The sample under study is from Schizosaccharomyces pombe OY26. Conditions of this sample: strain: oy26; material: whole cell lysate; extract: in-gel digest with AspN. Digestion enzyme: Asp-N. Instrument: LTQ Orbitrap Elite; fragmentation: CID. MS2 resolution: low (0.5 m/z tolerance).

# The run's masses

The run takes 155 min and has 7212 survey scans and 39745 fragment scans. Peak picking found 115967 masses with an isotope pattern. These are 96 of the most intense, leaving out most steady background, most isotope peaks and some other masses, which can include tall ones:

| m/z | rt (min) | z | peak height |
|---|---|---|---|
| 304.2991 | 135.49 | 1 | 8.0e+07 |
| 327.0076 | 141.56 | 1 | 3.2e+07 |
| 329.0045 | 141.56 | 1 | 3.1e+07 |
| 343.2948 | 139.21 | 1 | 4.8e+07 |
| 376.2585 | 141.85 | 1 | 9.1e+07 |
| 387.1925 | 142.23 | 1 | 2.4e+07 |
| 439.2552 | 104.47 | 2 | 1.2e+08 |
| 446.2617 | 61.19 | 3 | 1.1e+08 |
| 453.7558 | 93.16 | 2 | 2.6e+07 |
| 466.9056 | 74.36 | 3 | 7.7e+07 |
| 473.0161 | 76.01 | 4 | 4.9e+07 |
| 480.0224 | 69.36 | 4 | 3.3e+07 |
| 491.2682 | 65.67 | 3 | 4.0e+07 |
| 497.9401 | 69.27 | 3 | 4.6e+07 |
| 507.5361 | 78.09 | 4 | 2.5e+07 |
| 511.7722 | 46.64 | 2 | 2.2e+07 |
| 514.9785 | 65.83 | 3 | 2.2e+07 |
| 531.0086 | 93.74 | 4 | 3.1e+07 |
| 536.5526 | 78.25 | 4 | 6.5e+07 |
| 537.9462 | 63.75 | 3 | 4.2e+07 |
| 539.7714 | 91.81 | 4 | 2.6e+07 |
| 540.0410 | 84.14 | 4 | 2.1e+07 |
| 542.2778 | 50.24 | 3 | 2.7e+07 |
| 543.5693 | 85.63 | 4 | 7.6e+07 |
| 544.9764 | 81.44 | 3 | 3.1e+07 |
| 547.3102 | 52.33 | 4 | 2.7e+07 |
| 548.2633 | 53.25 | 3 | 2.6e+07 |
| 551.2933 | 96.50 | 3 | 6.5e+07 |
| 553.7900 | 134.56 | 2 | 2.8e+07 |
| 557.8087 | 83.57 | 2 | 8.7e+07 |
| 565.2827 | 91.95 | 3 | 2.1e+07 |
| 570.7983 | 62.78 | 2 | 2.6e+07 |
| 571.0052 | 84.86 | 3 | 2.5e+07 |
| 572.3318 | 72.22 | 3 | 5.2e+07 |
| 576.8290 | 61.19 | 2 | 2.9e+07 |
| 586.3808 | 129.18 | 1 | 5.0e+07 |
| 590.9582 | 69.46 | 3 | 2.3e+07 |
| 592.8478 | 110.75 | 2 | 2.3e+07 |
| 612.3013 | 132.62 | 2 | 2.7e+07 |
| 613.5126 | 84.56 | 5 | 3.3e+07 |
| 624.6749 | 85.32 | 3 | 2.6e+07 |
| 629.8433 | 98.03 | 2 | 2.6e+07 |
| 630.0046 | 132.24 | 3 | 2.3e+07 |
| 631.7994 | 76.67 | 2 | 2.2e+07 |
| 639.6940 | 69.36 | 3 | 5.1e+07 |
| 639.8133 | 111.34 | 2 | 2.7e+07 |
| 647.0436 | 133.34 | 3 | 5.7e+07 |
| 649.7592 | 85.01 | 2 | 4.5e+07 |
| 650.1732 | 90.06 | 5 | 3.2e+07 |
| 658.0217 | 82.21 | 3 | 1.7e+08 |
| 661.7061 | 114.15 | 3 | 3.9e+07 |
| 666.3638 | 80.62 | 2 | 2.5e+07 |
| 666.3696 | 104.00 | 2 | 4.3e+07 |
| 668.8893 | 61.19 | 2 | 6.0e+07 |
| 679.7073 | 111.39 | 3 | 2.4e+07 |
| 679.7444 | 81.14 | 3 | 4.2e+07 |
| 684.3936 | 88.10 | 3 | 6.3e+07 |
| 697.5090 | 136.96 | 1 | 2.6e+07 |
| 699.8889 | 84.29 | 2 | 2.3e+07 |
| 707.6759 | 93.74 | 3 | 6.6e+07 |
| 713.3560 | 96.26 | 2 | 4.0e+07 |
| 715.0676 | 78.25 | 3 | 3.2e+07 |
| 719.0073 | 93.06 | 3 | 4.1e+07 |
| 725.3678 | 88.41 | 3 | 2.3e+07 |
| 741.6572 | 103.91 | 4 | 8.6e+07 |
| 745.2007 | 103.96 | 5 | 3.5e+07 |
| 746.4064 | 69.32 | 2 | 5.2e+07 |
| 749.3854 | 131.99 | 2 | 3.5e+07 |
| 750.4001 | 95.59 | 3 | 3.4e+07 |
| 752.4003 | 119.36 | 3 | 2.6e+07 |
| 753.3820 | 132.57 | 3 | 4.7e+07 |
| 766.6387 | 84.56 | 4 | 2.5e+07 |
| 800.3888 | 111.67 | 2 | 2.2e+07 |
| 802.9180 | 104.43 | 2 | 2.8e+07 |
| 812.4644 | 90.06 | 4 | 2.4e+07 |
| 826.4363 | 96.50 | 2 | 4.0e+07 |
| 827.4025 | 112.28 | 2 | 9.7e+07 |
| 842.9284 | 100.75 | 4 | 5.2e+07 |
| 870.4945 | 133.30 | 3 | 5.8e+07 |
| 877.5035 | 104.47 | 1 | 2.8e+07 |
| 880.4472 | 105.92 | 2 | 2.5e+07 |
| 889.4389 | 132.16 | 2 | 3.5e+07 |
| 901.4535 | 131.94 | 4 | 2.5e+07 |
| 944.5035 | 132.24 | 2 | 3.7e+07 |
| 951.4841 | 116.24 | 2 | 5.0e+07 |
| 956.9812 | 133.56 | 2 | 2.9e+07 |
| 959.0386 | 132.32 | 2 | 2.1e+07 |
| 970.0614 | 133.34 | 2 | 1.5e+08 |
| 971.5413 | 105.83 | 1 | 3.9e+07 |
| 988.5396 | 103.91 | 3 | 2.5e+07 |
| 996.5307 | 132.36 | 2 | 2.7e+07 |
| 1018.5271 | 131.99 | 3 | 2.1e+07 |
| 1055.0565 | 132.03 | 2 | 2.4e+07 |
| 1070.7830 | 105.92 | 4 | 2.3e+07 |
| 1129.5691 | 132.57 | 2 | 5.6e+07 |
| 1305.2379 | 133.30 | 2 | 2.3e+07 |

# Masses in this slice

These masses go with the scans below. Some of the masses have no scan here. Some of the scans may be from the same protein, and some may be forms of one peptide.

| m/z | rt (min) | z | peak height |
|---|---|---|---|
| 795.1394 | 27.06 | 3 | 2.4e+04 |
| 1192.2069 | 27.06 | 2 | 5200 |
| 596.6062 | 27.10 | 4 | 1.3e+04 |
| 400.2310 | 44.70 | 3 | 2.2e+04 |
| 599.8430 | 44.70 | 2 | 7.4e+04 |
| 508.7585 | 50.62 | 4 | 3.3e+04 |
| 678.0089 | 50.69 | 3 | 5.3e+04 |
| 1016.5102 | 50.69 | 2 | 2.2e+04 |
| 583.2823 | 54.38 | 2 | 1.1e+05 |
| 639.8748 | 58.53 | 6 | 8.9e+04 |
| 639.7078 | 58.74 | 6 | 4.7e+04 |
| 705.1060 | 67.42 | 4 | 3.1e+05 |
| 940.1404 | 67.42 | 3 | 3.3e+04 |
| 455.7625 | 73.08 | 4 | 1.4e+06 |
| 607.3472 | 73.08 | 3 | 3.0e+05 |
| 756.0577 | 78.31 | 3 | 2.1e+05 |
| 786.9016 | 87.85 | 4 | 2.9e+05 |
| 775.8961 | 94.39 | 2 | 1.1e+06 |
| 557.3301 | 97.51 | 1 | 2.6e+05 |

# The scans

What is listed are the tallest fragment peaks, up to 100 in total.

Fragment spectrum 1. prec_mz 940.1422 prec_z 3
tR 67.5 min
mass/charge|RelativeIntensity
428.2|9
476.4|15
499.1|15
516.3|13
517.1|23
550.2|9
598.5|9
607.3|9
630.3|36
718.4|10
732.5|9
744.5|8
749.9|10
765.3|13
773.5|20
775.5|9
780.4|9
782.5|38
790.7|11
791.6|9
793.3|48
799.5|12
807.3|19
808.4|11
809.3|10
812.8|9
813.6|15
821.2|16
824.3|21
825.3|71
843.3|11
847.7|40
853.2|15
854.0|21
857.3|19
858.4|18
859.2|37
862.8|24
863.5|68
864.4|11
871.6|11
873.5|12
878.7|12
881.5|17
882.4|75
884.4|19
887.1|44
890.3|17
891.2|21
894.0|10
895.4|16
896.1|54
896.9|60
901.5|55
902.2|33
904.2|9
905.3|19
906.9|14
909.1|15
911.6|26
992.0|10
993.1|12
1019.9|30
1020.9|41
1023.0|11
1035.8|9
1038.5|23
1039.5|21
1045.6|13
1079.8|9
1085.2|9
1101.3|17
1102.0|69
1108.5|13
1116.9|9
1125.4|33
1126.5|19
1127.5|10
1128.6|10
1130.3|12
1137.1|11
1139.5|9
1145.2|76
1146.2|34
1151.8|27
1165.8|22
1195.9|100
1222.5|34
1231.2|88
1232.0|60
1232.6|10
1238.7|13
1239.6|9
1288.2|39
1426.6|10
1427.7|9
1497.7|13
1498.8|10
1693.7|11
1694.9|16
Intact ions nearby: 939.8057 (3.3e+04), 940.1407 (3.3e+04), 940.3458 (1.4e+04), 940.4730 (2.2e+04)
Interpretation: DKIATSYGC[Carbamidomethyl]KPVAGMLSHQQEREVI as its M+1 isotope, confident, 98%
Source protein: Curved DNA-binding protein (cdb4, Q09184)
Fragment annotation: 428.2 (b4), 516.3 (y4), 749.9 (y13²⁺), 773.5 (y6), 847.7 (y15²⁺), 859.2 (y23³⁺), 863.5 (b23³⁺), 884.4 (y7-NH3), 901.5 (y7), 911.6 (y16²⁺), 992.0 (y17²⁺), 1019.9 (y18²⁺), 1023.0 (b19²⁺), 1038.5 (y8), 1102.0 (y19²⁺), 1108.5 (y9-NH3), 1125.4 (y9), 1126.5 (y9+i), 1145.2 (y20²⁺), 1151.8 (b21²⁺), 1195.9 (y21²⁺), 1231.2 (y22²⁺), 1238.7 (y10), 1239.6 (y10+i), 1426.6 (y12), 1427.7 (y12+i), 1497.7 (y13), 1498.8 (y13+i), 1693.7 (y15)

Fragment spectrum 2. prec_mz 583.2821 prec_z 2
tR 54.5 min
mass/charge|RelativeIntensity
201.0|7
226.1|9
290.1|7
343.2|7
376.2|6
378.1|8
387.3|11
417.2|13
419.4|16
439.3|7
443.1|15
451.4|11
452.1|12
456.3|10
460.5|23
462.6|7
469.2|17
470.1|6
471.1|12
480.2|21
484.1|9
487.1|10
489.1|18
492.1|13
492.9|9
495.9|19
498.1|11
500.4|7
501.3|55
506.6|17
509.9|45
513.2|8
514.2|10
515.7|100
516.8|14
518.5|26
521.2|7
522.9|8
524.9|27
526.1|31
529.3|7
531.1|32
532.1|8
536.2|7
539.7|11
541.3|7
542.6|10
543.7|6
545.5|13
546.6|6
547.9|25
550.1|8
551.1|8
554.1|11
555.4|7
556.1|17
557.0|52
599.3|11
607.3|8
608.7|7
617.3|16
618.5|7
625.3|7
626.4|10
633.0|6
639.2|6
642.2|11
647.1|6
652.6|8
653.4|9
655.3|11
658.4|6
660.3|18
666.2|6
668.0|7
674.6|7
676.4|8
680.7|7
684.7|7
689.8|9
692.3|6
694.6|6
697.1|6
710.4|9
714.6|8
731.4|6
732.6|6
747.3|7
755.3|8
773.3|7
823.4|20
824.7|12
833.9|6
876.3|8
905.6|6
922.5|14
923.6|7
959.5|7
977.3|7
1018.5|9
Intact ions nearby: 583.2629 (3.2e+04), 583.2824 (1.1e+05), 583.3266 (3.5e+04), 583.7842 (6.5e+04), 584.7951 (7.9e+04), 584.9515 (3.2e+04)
Interpretation: [Acetyl]-STKEATSETAV, probable, 95%
Source protein: Curved DNA-binding protein (cdb4, Q09184)
Fragment annotation: 419.4 (y4), 460.5 (a4), 509.9 (y10-H2O²⁺), 607.3 (y6), 959.5 (b9-H2O)

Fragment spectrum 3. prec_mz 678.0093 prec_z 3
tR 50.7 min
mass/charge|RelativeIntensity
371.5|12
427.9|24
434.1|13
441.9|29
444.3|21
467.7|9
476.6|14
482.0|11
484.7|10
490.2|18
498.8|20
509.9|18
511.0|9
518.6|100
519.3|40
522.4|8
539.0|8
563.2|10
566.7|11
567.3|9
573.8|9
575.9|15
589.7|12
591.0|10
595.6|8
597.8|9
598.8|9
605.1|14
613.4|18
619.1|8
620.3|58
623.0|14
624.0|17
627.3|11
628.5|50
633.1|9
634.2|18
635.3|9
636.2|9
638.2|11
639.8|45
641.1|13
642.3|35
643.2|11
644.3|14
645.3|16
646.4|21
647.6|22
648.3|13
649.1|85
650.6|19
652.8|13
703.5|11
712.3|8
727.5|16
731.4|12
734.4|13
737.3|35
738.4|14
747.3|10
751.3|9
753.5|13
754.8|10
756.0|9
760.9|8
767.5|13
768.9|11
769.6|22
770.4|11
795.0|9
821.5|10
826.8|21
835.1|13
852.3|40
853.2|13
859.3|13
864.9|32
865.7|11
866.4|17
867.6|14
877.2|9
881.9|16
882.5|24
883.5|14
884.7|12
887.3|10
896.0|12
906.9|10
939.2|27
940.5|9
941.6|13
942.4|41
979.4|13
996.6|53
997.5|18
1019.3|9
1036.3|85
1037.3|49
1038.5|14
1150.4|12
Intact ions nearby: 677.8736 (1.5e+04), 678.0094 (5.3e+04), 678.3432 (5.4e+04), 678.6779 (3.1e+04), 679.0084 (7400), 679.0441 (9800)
Interpretation: DGKKQVILNPSDSQRSEM, confident, 99%
Source protein: Curved DNA-binding protein (cdb4, Q09184)
Fragment annotation: 441.9 (b8²⁺), 498.8 (b9²⁺), 518.6 (y9²⁺), 522.4 (y4), 575.9 (y10²⁺), 591.0 (b11²⁺), 628.5 (b17³⁺), 648.3 (b12²⁺), 737.3 (y6), 769.6 (b7), 770.4 (b7+i), 852.3 (y7), 853.2 (y7+i), 866.4 (y15²⁺), 882.5 (b8), 883.5 (b8+i), 939.2 (y8), 942.4 (b17²⁺), 996.6 (b9), 997.5 (b9+i), 1036.3 (y9), 1037.3 (y9+i), 1150.4 (y10)

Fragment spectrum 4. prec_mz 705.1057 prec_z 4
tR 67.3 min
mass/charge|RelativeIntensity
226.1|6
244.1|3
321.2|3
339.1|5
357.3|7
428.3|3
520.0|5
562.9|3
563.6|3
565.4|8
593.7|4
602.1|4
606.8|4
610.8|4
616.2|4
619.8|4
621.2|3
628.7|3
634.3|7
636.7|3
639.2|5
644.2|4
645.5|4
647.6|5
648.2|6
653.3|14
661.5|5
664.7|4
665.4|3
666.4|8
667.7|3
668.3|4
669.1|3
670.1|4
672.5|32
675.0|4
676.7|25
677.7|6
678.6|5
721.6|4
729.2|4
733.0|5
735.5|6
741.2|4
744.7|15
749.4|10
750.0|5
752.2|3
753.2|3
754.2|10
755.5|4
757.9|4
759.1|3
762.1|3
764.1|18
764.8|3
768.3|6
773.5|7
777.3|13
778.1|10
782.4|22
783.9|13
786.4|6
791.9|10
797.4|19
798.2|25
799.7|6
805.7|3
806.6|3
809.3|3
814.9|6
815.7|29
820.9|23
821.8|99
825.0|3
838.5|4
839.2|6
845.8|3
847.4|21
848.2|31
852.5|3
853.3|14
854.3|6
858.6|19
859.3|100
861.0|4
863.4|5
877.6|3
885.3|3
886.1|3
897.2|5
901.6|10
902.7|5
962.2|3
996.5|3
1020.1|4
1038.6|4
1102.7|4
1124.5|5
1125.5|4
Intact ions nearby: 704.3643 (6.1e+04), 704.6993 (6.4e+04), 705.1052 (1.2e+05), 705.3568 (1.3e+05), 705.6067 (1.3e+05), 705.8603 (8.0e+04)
Interpretation: DKIATSYGC[Carbamidomethyl]KPVAGMLSHQQEREVI, confident, 99%
Source protein: Curved DNA-binding protein (cdb4, Q09184)
Fragment annotation: 244.1 (b2), 357.3 (b3), 428.3 (b4), 616.2 (b6), 645.5 (y5), 749.4 (y13²⁺), 764.1 (y20³⁺), 773.5 (y6), 797.4 (y21³⁺), 901.6 (y7), 902.7 (y7+i), 996.5 (b9), 1038.6 (y8), 1124.5 (b10)

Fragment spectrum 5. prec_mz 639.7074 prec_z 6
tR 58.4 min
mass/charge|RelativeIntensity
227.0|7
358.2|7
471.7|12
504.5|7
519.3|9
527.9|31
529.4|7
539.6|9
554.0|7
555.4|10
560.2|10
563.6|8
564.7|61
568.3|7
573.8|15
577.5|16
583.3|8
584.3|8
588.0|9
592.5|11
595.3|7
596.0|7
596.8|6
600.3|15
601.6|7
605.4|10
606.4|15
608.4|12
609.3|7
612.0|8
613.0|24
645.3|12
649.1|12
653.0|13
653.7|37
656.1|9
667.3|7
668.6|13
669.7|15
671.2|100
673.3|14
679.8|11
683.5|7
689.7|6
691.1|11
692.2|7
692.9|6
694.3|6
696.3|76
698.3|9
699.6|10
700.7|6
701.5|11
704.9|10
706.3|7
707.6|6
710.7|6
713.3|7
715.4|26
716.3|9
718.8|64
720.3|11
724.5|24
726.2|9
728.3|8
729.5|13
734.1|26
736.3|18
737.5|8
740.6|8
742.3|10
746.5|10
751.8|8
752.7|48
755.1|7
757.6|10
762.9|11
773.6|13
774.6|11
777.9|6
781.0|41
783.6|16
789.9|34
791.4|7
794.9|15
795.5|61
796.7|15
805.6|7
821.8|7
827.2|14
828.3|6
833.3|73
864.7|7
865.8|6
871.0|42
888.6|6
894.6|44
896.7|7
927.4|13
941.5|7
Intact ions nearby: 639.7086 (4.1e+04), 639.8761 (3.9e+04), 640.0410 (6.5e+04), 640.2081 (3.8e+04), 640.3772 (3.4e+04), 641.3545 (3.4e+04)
Interpretation: DKKVEDPEIVALLETPIKVTKNKKKSKKPSKANE, confident, 99%
Source protein: Curved DNA-binding protein (cdb4, Q09184)
Fragment annotation: 527.9 (b9²⁺), 577.5 (b10²⁺), 583.3 (b5-NH3), 600.3 (b5), 613.0 (b11²⁺), 645.3 (y6), 669.7 (b12²⁺), 715.4 (b6), 716.3 (b6+i), 718.8 (y19³⁺), 726.2 (b13²⁺), 773.6 (y7), 833.3 (y22³⁺), 894.6 (y24³⁺), 941.5 (b8)

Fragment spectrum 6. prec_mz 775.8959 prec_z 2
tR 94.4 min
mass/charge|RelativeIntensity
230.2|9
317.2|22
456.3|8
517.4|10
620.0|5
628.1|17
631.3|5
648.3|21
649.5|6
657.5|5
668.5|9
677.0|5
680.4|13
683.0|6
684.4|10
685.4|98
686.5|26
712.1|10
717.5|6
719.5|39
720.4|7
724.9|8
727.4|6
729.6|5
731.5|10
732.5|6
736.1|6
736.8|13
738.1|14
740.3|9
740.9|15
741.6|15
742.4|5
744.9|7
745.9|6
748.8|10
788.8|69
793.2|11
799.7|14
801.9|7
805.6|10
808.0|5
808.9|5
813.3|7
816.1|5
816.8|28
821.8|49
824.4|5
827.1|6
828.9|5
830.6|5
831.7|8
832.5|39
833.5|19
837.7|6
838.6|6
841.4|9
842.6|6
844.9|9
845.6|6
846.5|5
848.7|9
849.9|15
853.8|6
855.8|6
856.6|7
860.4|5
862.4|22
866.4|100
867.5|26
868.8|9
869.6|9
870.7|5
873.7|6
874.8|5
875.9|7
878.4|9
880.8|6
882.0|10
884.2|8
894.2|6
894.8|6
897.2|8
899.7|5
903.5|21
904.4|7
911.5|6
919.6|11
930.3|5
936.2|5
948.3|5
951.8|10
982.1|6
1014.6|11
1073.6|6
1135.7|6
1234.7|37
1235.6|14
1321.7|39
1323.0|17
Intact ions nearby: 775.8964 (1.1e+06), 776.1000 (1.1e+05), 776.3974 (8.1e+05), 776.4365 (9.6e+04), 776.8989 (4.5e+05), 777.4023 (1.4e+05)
Interpretation: DAYKGIAFPTAVSPN, confident, 99%
Source protein: Curved DNA-binding protein (cdb4, Q09184)
Fragment annotation: 230.2 (y2), 317.2 (y3), 517.4 (b5-H2O), 631.3 (b6-NH3), 648.3 (b6), 649.5 (b6+i), 683.0 (y13²⁺), 685.4 (y7), 686.5 (y7+i), 719.5 (b7), 720.4 (b7+i), 832.5 (y8), 833.5 (y8+i), 866.4 (b8), 867.5 (b8+i), 903.5 (y9), 904.4 (y9+i), 1073.6 (y11), 1135.7 (b11), 1234.7 (b12), 1235.6 (b12+i), 1321.7 (b13)

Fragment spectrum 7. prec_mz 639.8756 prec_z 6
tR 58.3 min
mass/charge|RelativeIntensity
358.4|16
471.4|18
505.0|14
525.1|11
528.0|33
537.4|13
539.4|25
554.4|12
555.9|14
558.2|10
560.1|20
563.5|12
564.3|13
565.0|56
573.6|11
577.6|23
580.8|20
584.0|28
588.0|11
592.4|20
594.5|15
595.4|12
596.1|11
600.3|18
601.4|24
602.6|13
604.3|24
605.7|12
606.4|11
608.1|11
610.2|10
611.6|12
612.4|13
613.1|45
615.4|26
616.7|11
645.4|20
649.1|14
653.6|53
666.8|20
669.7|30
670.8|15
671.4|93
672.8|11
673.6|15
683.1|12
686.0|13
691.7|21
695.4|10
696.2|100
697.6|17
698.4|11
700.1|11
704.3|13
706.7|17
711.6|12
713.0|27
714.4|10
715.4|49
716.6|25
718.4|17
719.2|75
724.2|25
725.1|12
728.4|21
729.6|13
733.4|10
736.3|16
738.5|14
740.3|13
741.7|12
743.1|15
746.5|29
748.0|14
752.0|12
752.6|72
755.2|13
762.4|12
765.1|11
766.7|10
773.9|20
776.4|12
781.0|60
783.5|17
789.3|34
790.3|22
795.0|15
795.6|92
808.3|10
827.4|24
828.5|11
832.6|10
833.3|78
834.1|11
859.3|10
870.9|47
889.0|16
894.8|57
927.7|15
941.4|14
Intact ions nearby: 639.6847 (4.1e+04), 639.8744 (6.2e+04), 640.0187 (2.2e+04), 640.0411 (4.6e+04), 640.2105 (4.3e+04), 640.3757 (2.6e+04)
Interpretation: DKKVEDPEIVALLETPIKVTKNKKKSKKPSKANE as its M+1 isotope, confident, 98%
Source protein: Curved DNA-binding protein (cdb4, Q09184)
Fragment annotation: 471.4 (b4 or b8²⁺), 528.0 (b9²⁺), 600.3 (b5), 613.1 (b11²⁺), 645.4 (y6), 715.4 (b6), 833.3 (y22³⁺), 870.9 (y23³⁺), 941.4 (b8)

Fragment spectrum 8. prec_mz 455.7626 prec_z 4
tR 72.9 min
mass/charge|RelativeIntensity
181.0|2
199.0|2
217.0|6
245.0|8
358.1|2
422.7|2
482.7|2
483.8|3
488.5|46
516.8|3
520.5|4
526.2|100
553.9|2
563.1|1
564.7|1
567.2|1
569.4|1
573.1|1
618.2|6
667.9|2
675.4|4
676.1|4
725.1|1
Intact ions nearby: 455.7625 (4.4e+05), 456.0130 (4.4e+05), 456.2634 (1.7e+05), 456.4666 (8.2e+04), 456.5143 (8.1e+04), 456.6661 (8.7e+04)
Interpretation: DELLNEAIKKVYRTK, confident, 98%
Source protein: Curved DNA-binding protein (cdb4, Q09184)
Fragment annotation: 217.0 (a2), 245.0 (b2), 488.5 (y12³⁺), 526.2 (y13³⁺), 553.9 (y9²⁺), 675.4 (y11²⁺)

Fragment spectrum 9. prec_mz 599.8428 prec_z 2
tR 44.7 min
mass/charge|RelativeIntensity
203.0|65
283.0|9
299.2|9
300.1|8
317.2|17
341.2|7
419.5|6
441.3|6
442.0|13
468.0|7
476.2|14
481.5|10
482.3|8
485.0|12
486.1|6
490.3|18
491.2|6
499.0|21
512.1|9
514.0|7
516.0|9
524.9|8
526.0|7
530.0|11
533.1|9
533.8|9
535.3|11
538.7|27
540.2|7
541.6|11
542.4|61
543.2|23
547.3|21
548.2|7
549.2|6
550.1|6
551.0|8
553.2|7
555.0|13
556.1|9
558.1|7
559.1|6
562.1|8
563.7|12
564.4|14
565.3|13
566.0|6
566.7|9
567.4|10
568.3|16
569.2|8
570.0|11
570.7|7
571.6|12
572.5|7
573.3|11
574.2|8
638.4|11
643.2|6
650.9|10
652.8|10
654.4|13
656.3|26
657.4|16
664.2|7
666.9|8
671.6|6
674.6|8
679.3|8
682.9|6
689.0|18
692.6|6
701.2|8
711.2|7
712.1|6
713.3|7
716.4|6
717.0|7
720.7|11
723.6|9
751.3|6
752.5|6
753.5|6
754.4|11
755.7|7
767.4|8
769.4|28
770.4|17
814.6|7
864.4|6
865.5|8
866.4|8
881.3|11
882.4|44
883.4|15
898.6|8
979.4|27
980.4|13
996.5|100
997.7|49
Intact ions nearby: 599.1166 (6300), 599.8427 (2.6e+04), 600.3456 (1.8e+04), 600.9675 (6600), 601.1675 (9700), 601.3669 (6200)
Against scan 3, the neutral mass is about 833.34 Da lighter. Recurring here: scan 3's b7, b8 and b9. Shifted by that mass: that scan's y9 to 203.0 (y2 here).
Interpretation: DGKKQVILNPS, confident, 99%
Source protein: Curved DNA-binding protein (cdb4, Q09184)
Fragment annotation: 203.0 (y2), 283.0 (b3-H2O), 540.2 (b5-NH3), 542.4 (y10²⁺), 656.3 (b6), 751.3 (b7-H2O), 769.4 (b7), 770.4 (y7), 864.4 (b8-H2O), 865.5 (b8-NH3), 882.4 (b8), 883.4 (b8+i), 898.6 (y8), 996.5 (b9), 997.7 (b9+i)

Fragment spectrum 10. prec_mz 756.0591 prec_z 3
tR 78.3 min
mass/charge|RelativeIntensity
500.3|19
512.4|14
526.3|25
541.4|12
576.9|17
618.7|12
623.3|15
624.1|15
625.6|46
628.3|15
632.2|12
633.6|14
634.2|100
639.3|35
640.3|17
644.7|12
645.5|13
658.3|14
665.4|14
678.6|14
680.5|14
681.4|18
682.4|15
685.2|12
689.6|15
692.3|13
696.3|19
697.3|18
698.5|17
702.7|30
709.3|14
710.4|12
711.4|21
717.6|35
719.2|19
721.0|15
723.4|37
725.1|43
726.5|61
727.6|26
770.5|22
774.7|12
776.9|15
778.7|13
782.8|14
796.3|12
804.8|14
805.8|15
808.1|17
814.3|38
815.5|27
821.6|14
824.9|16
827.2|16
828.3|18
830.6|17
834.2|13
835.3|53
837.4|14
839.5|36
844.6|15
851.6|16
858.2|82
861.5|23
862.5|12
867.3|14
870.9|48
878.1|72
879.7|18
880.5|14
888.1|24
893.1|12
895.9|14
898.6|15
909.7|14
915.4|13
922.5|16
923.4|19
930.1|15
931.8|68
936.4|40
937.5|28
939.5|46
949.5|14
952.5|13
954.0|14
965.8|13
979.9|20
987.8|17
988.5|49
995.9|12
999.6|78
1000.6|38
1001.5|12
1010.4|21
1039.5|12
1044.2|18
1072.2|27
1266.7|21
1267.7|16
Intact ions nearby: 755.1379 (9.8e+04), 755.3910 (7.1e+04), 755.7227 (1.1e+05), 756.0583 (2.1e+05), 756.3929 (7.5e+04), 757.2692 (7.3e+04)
Interpretation: DMAAHLSPLKSDPEANLALKSG as its M+1 isotope, confident, 98%
Source protein: Curved DNA-binding protein (cdb4, Q09184)
Fragment annotation: 526.3 (b5), 634.2 (b12²⁺), 639.3 (b6), 640.3 (b6+i), 665.4 (y13²⁺), 717.6 (y21³⁺), 726.5 (b7), 727.6 (b7+i), 770.5 (y15²⁺), 814.3 (y16²⁺), 839.5 (b16²⁺), 870.9 (y17²⁺), 931.8 (b18²⁺), 936.4 (b9), 937.5 (b9+i), 939.5 (y18²⁺), 999.6 (y10), 1000.6 (y10+i), 1266.7 (b12), 1267.7 (b12+i)

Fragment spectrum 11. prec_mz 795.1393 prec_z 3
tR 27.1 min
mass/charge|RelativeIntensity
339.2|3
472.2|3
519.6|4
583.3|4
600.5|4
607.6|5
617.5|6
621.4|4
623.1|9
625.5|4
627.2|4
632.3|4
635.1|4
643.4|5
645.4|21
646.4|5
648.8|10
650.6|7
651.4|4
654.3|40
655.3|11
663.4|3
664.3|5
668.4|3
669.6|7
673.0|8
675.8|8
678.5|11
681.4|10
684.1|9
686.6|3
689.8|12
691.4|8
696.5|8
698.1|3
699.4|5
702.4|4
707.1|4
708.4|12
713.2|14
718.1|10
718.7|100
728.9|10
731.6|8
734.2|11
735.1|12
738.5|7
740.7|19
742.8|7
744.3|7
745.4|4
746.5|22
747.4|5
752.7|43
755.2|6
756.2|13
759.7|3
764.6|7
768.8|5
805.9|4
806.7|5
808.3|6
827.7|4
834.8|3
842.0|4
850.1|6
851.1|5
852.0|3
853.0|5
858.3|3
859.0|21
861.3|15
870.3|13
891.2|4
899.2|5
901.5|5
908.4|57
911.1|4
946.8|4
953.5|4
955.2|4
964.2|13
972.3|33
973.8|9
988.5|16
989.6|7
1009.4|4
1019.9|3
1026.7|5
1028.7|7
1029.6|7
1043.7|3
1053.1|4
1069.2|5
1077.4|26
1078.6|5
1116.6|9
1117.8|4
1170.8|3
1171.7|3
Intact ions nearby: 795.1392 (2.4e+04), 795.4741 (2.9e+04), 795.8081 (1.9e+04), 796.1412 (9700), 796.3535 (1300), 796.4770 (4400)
Interpretation: ETPIKVTKNKKKSKKPSKANE, confident, 99%
Source protein: Curved DNA-binding protein (cdb4, Q09184)
Fragment annotation: 623.1 (y11²⁺), 645.4 (y6), 646.4 (y6+i), 668.4 (b6), 708.4 (b19³⁺), 718.7 (y19³⁺), 735.1 (y13-H2O²⁺), 861.3 (b15-H2O²⁺), 870.3 (b15²⁺), 901.5 (y8), 908.4 (y16²⁺), 972.3 (y17²⁺), 988.5 (y9), 989.6 (y9+i), 1077.4 (y19²⁺), 1116.6 (y10), 1117.8 (y10+i)

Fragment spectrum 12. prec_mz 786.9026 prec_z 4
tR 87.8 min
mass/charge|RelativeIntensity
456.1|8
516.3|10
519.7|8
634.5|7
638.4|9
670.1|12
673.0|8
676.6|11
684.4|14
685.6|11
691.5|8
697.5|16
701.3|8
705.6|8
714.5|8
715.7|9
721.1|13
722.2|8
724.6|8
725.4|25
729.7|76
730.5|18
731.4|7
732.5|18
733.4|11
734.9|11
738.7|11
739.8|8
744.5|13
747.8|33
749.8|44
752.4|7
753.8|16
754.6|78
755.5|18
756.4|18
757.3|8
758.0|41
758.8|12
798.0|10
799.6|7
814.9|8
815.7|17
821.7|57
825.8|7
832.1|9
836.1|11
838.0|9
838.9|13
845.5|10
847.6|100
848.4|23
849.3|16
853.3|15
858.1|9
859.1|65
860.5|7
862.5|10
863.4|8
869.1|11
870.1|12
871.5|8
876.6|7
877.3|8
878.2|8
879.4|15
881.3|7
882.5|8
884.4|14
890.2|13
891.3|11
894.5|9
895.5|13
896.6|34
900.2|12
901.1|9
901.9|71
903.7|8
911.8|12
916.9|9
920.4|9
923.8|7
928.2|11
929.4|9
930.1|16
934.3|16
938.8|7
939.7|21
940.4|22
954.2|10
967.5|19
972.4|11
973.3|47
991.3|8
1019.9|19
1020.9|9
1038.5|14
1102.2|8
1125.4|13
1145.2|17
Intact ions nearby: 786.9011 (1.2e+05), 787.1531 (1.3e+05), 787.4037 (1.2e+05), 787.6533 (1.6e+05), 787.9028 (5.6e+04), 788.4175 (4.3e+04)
Interpretation: DIVDKIATSYGC[Carbamidomethyl]KPVAGMLSHQQEREVI, confident, 99%
Source protein: Curved DNA-binding protein (cdb4, Q09184)
Fragment annotation: 516.3 (y4), 684.4 (b6), 847.6 (y15²⁺), 859.1 (y23³⁺), 911.8 (y16²⁺), 954.2 (b18²⁺), 973.3 (y26³⁺), 1038.5 (y8), 1125.4 (y9), 1145.2 (y20²⁺)

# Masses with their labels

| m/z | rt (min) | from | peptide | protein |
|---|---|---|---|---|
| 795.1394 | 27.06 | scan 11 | ETPIKVTKNKKKSKKPSKANE | cdb4 |
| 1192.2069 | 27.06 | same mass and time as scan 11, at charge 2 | ETPIKVTKNKKKSKKPSKANE | cdb4 |
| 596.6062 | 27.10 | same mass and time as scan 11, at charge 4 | ETPIKVTKNKKKSKKPSKANE | cdb4 |
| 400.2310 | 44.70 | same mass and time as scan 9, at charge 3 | DGKKQVILNPS | cdb4 |
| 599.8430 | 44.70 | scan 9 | DGKKQVILNPS | cdb4 |
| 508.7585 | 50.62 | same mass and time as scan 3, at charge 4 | DGKKQVILNPSDSQRSEM | cdb4 |
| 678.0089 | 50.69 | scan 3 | DGKKQVILNPSDSQRSEM | cdb4 |
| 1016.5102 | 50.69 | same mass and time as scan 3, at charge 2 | DGKKQVILNPSDSQRSEM | cdb4 |
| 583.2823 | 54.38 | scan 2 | [Acetyl]-STKEATSETAV | cdb4 |
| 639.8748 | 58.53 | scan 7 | DKKVEDPEIVALLETPIKVTKNKKKSKKPSKANE as its M+1 isotope | cdb4 |
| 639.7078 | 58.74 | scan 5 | DKKVEDPEIVALLETPIKVTKNKKKSKKPSKANE | cdb4 |
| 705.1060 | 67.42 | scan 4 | DKIATSYGC[Carbamidomethyl]KPVAGMLSHQQEREVI | cdb4 |
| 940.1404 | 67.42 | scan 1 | DKIATSYGC[Carbamidomethyl]KPVAGMLSHQQEREVI as its M+1 isotope | cdb4 |
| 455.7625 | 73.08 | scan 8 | DELLNEAIKKVYRTK | cdb4 |
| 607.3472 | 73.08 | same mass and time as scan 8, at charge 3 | DELLNEAIKKVYRTK | cdb4 |
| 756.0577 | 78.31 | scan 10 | DMAAHLSPLKSDPEANLALKSG as its M+1 isotope | cdb4 |
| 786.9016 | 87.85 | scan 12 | DIVDKIATSYGC[Carbamidomethyl]KPVAGMLSHQQEREVI | cdb4 |
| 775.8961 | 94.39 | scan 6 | DAYKGIAFPTAVSPN | cdb4 |
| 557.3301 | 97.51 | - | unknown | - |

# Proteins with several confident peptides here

- Scans 1, 2, 3, 4, 5, 6, 7, 8, 9, 10, 11 and 12: 10 peptides of Curved DNA-binding protein (cdb4, Q09184). These scans cover residues 2-12, 57-108, 170-215 and 348-381 of its 381 residues.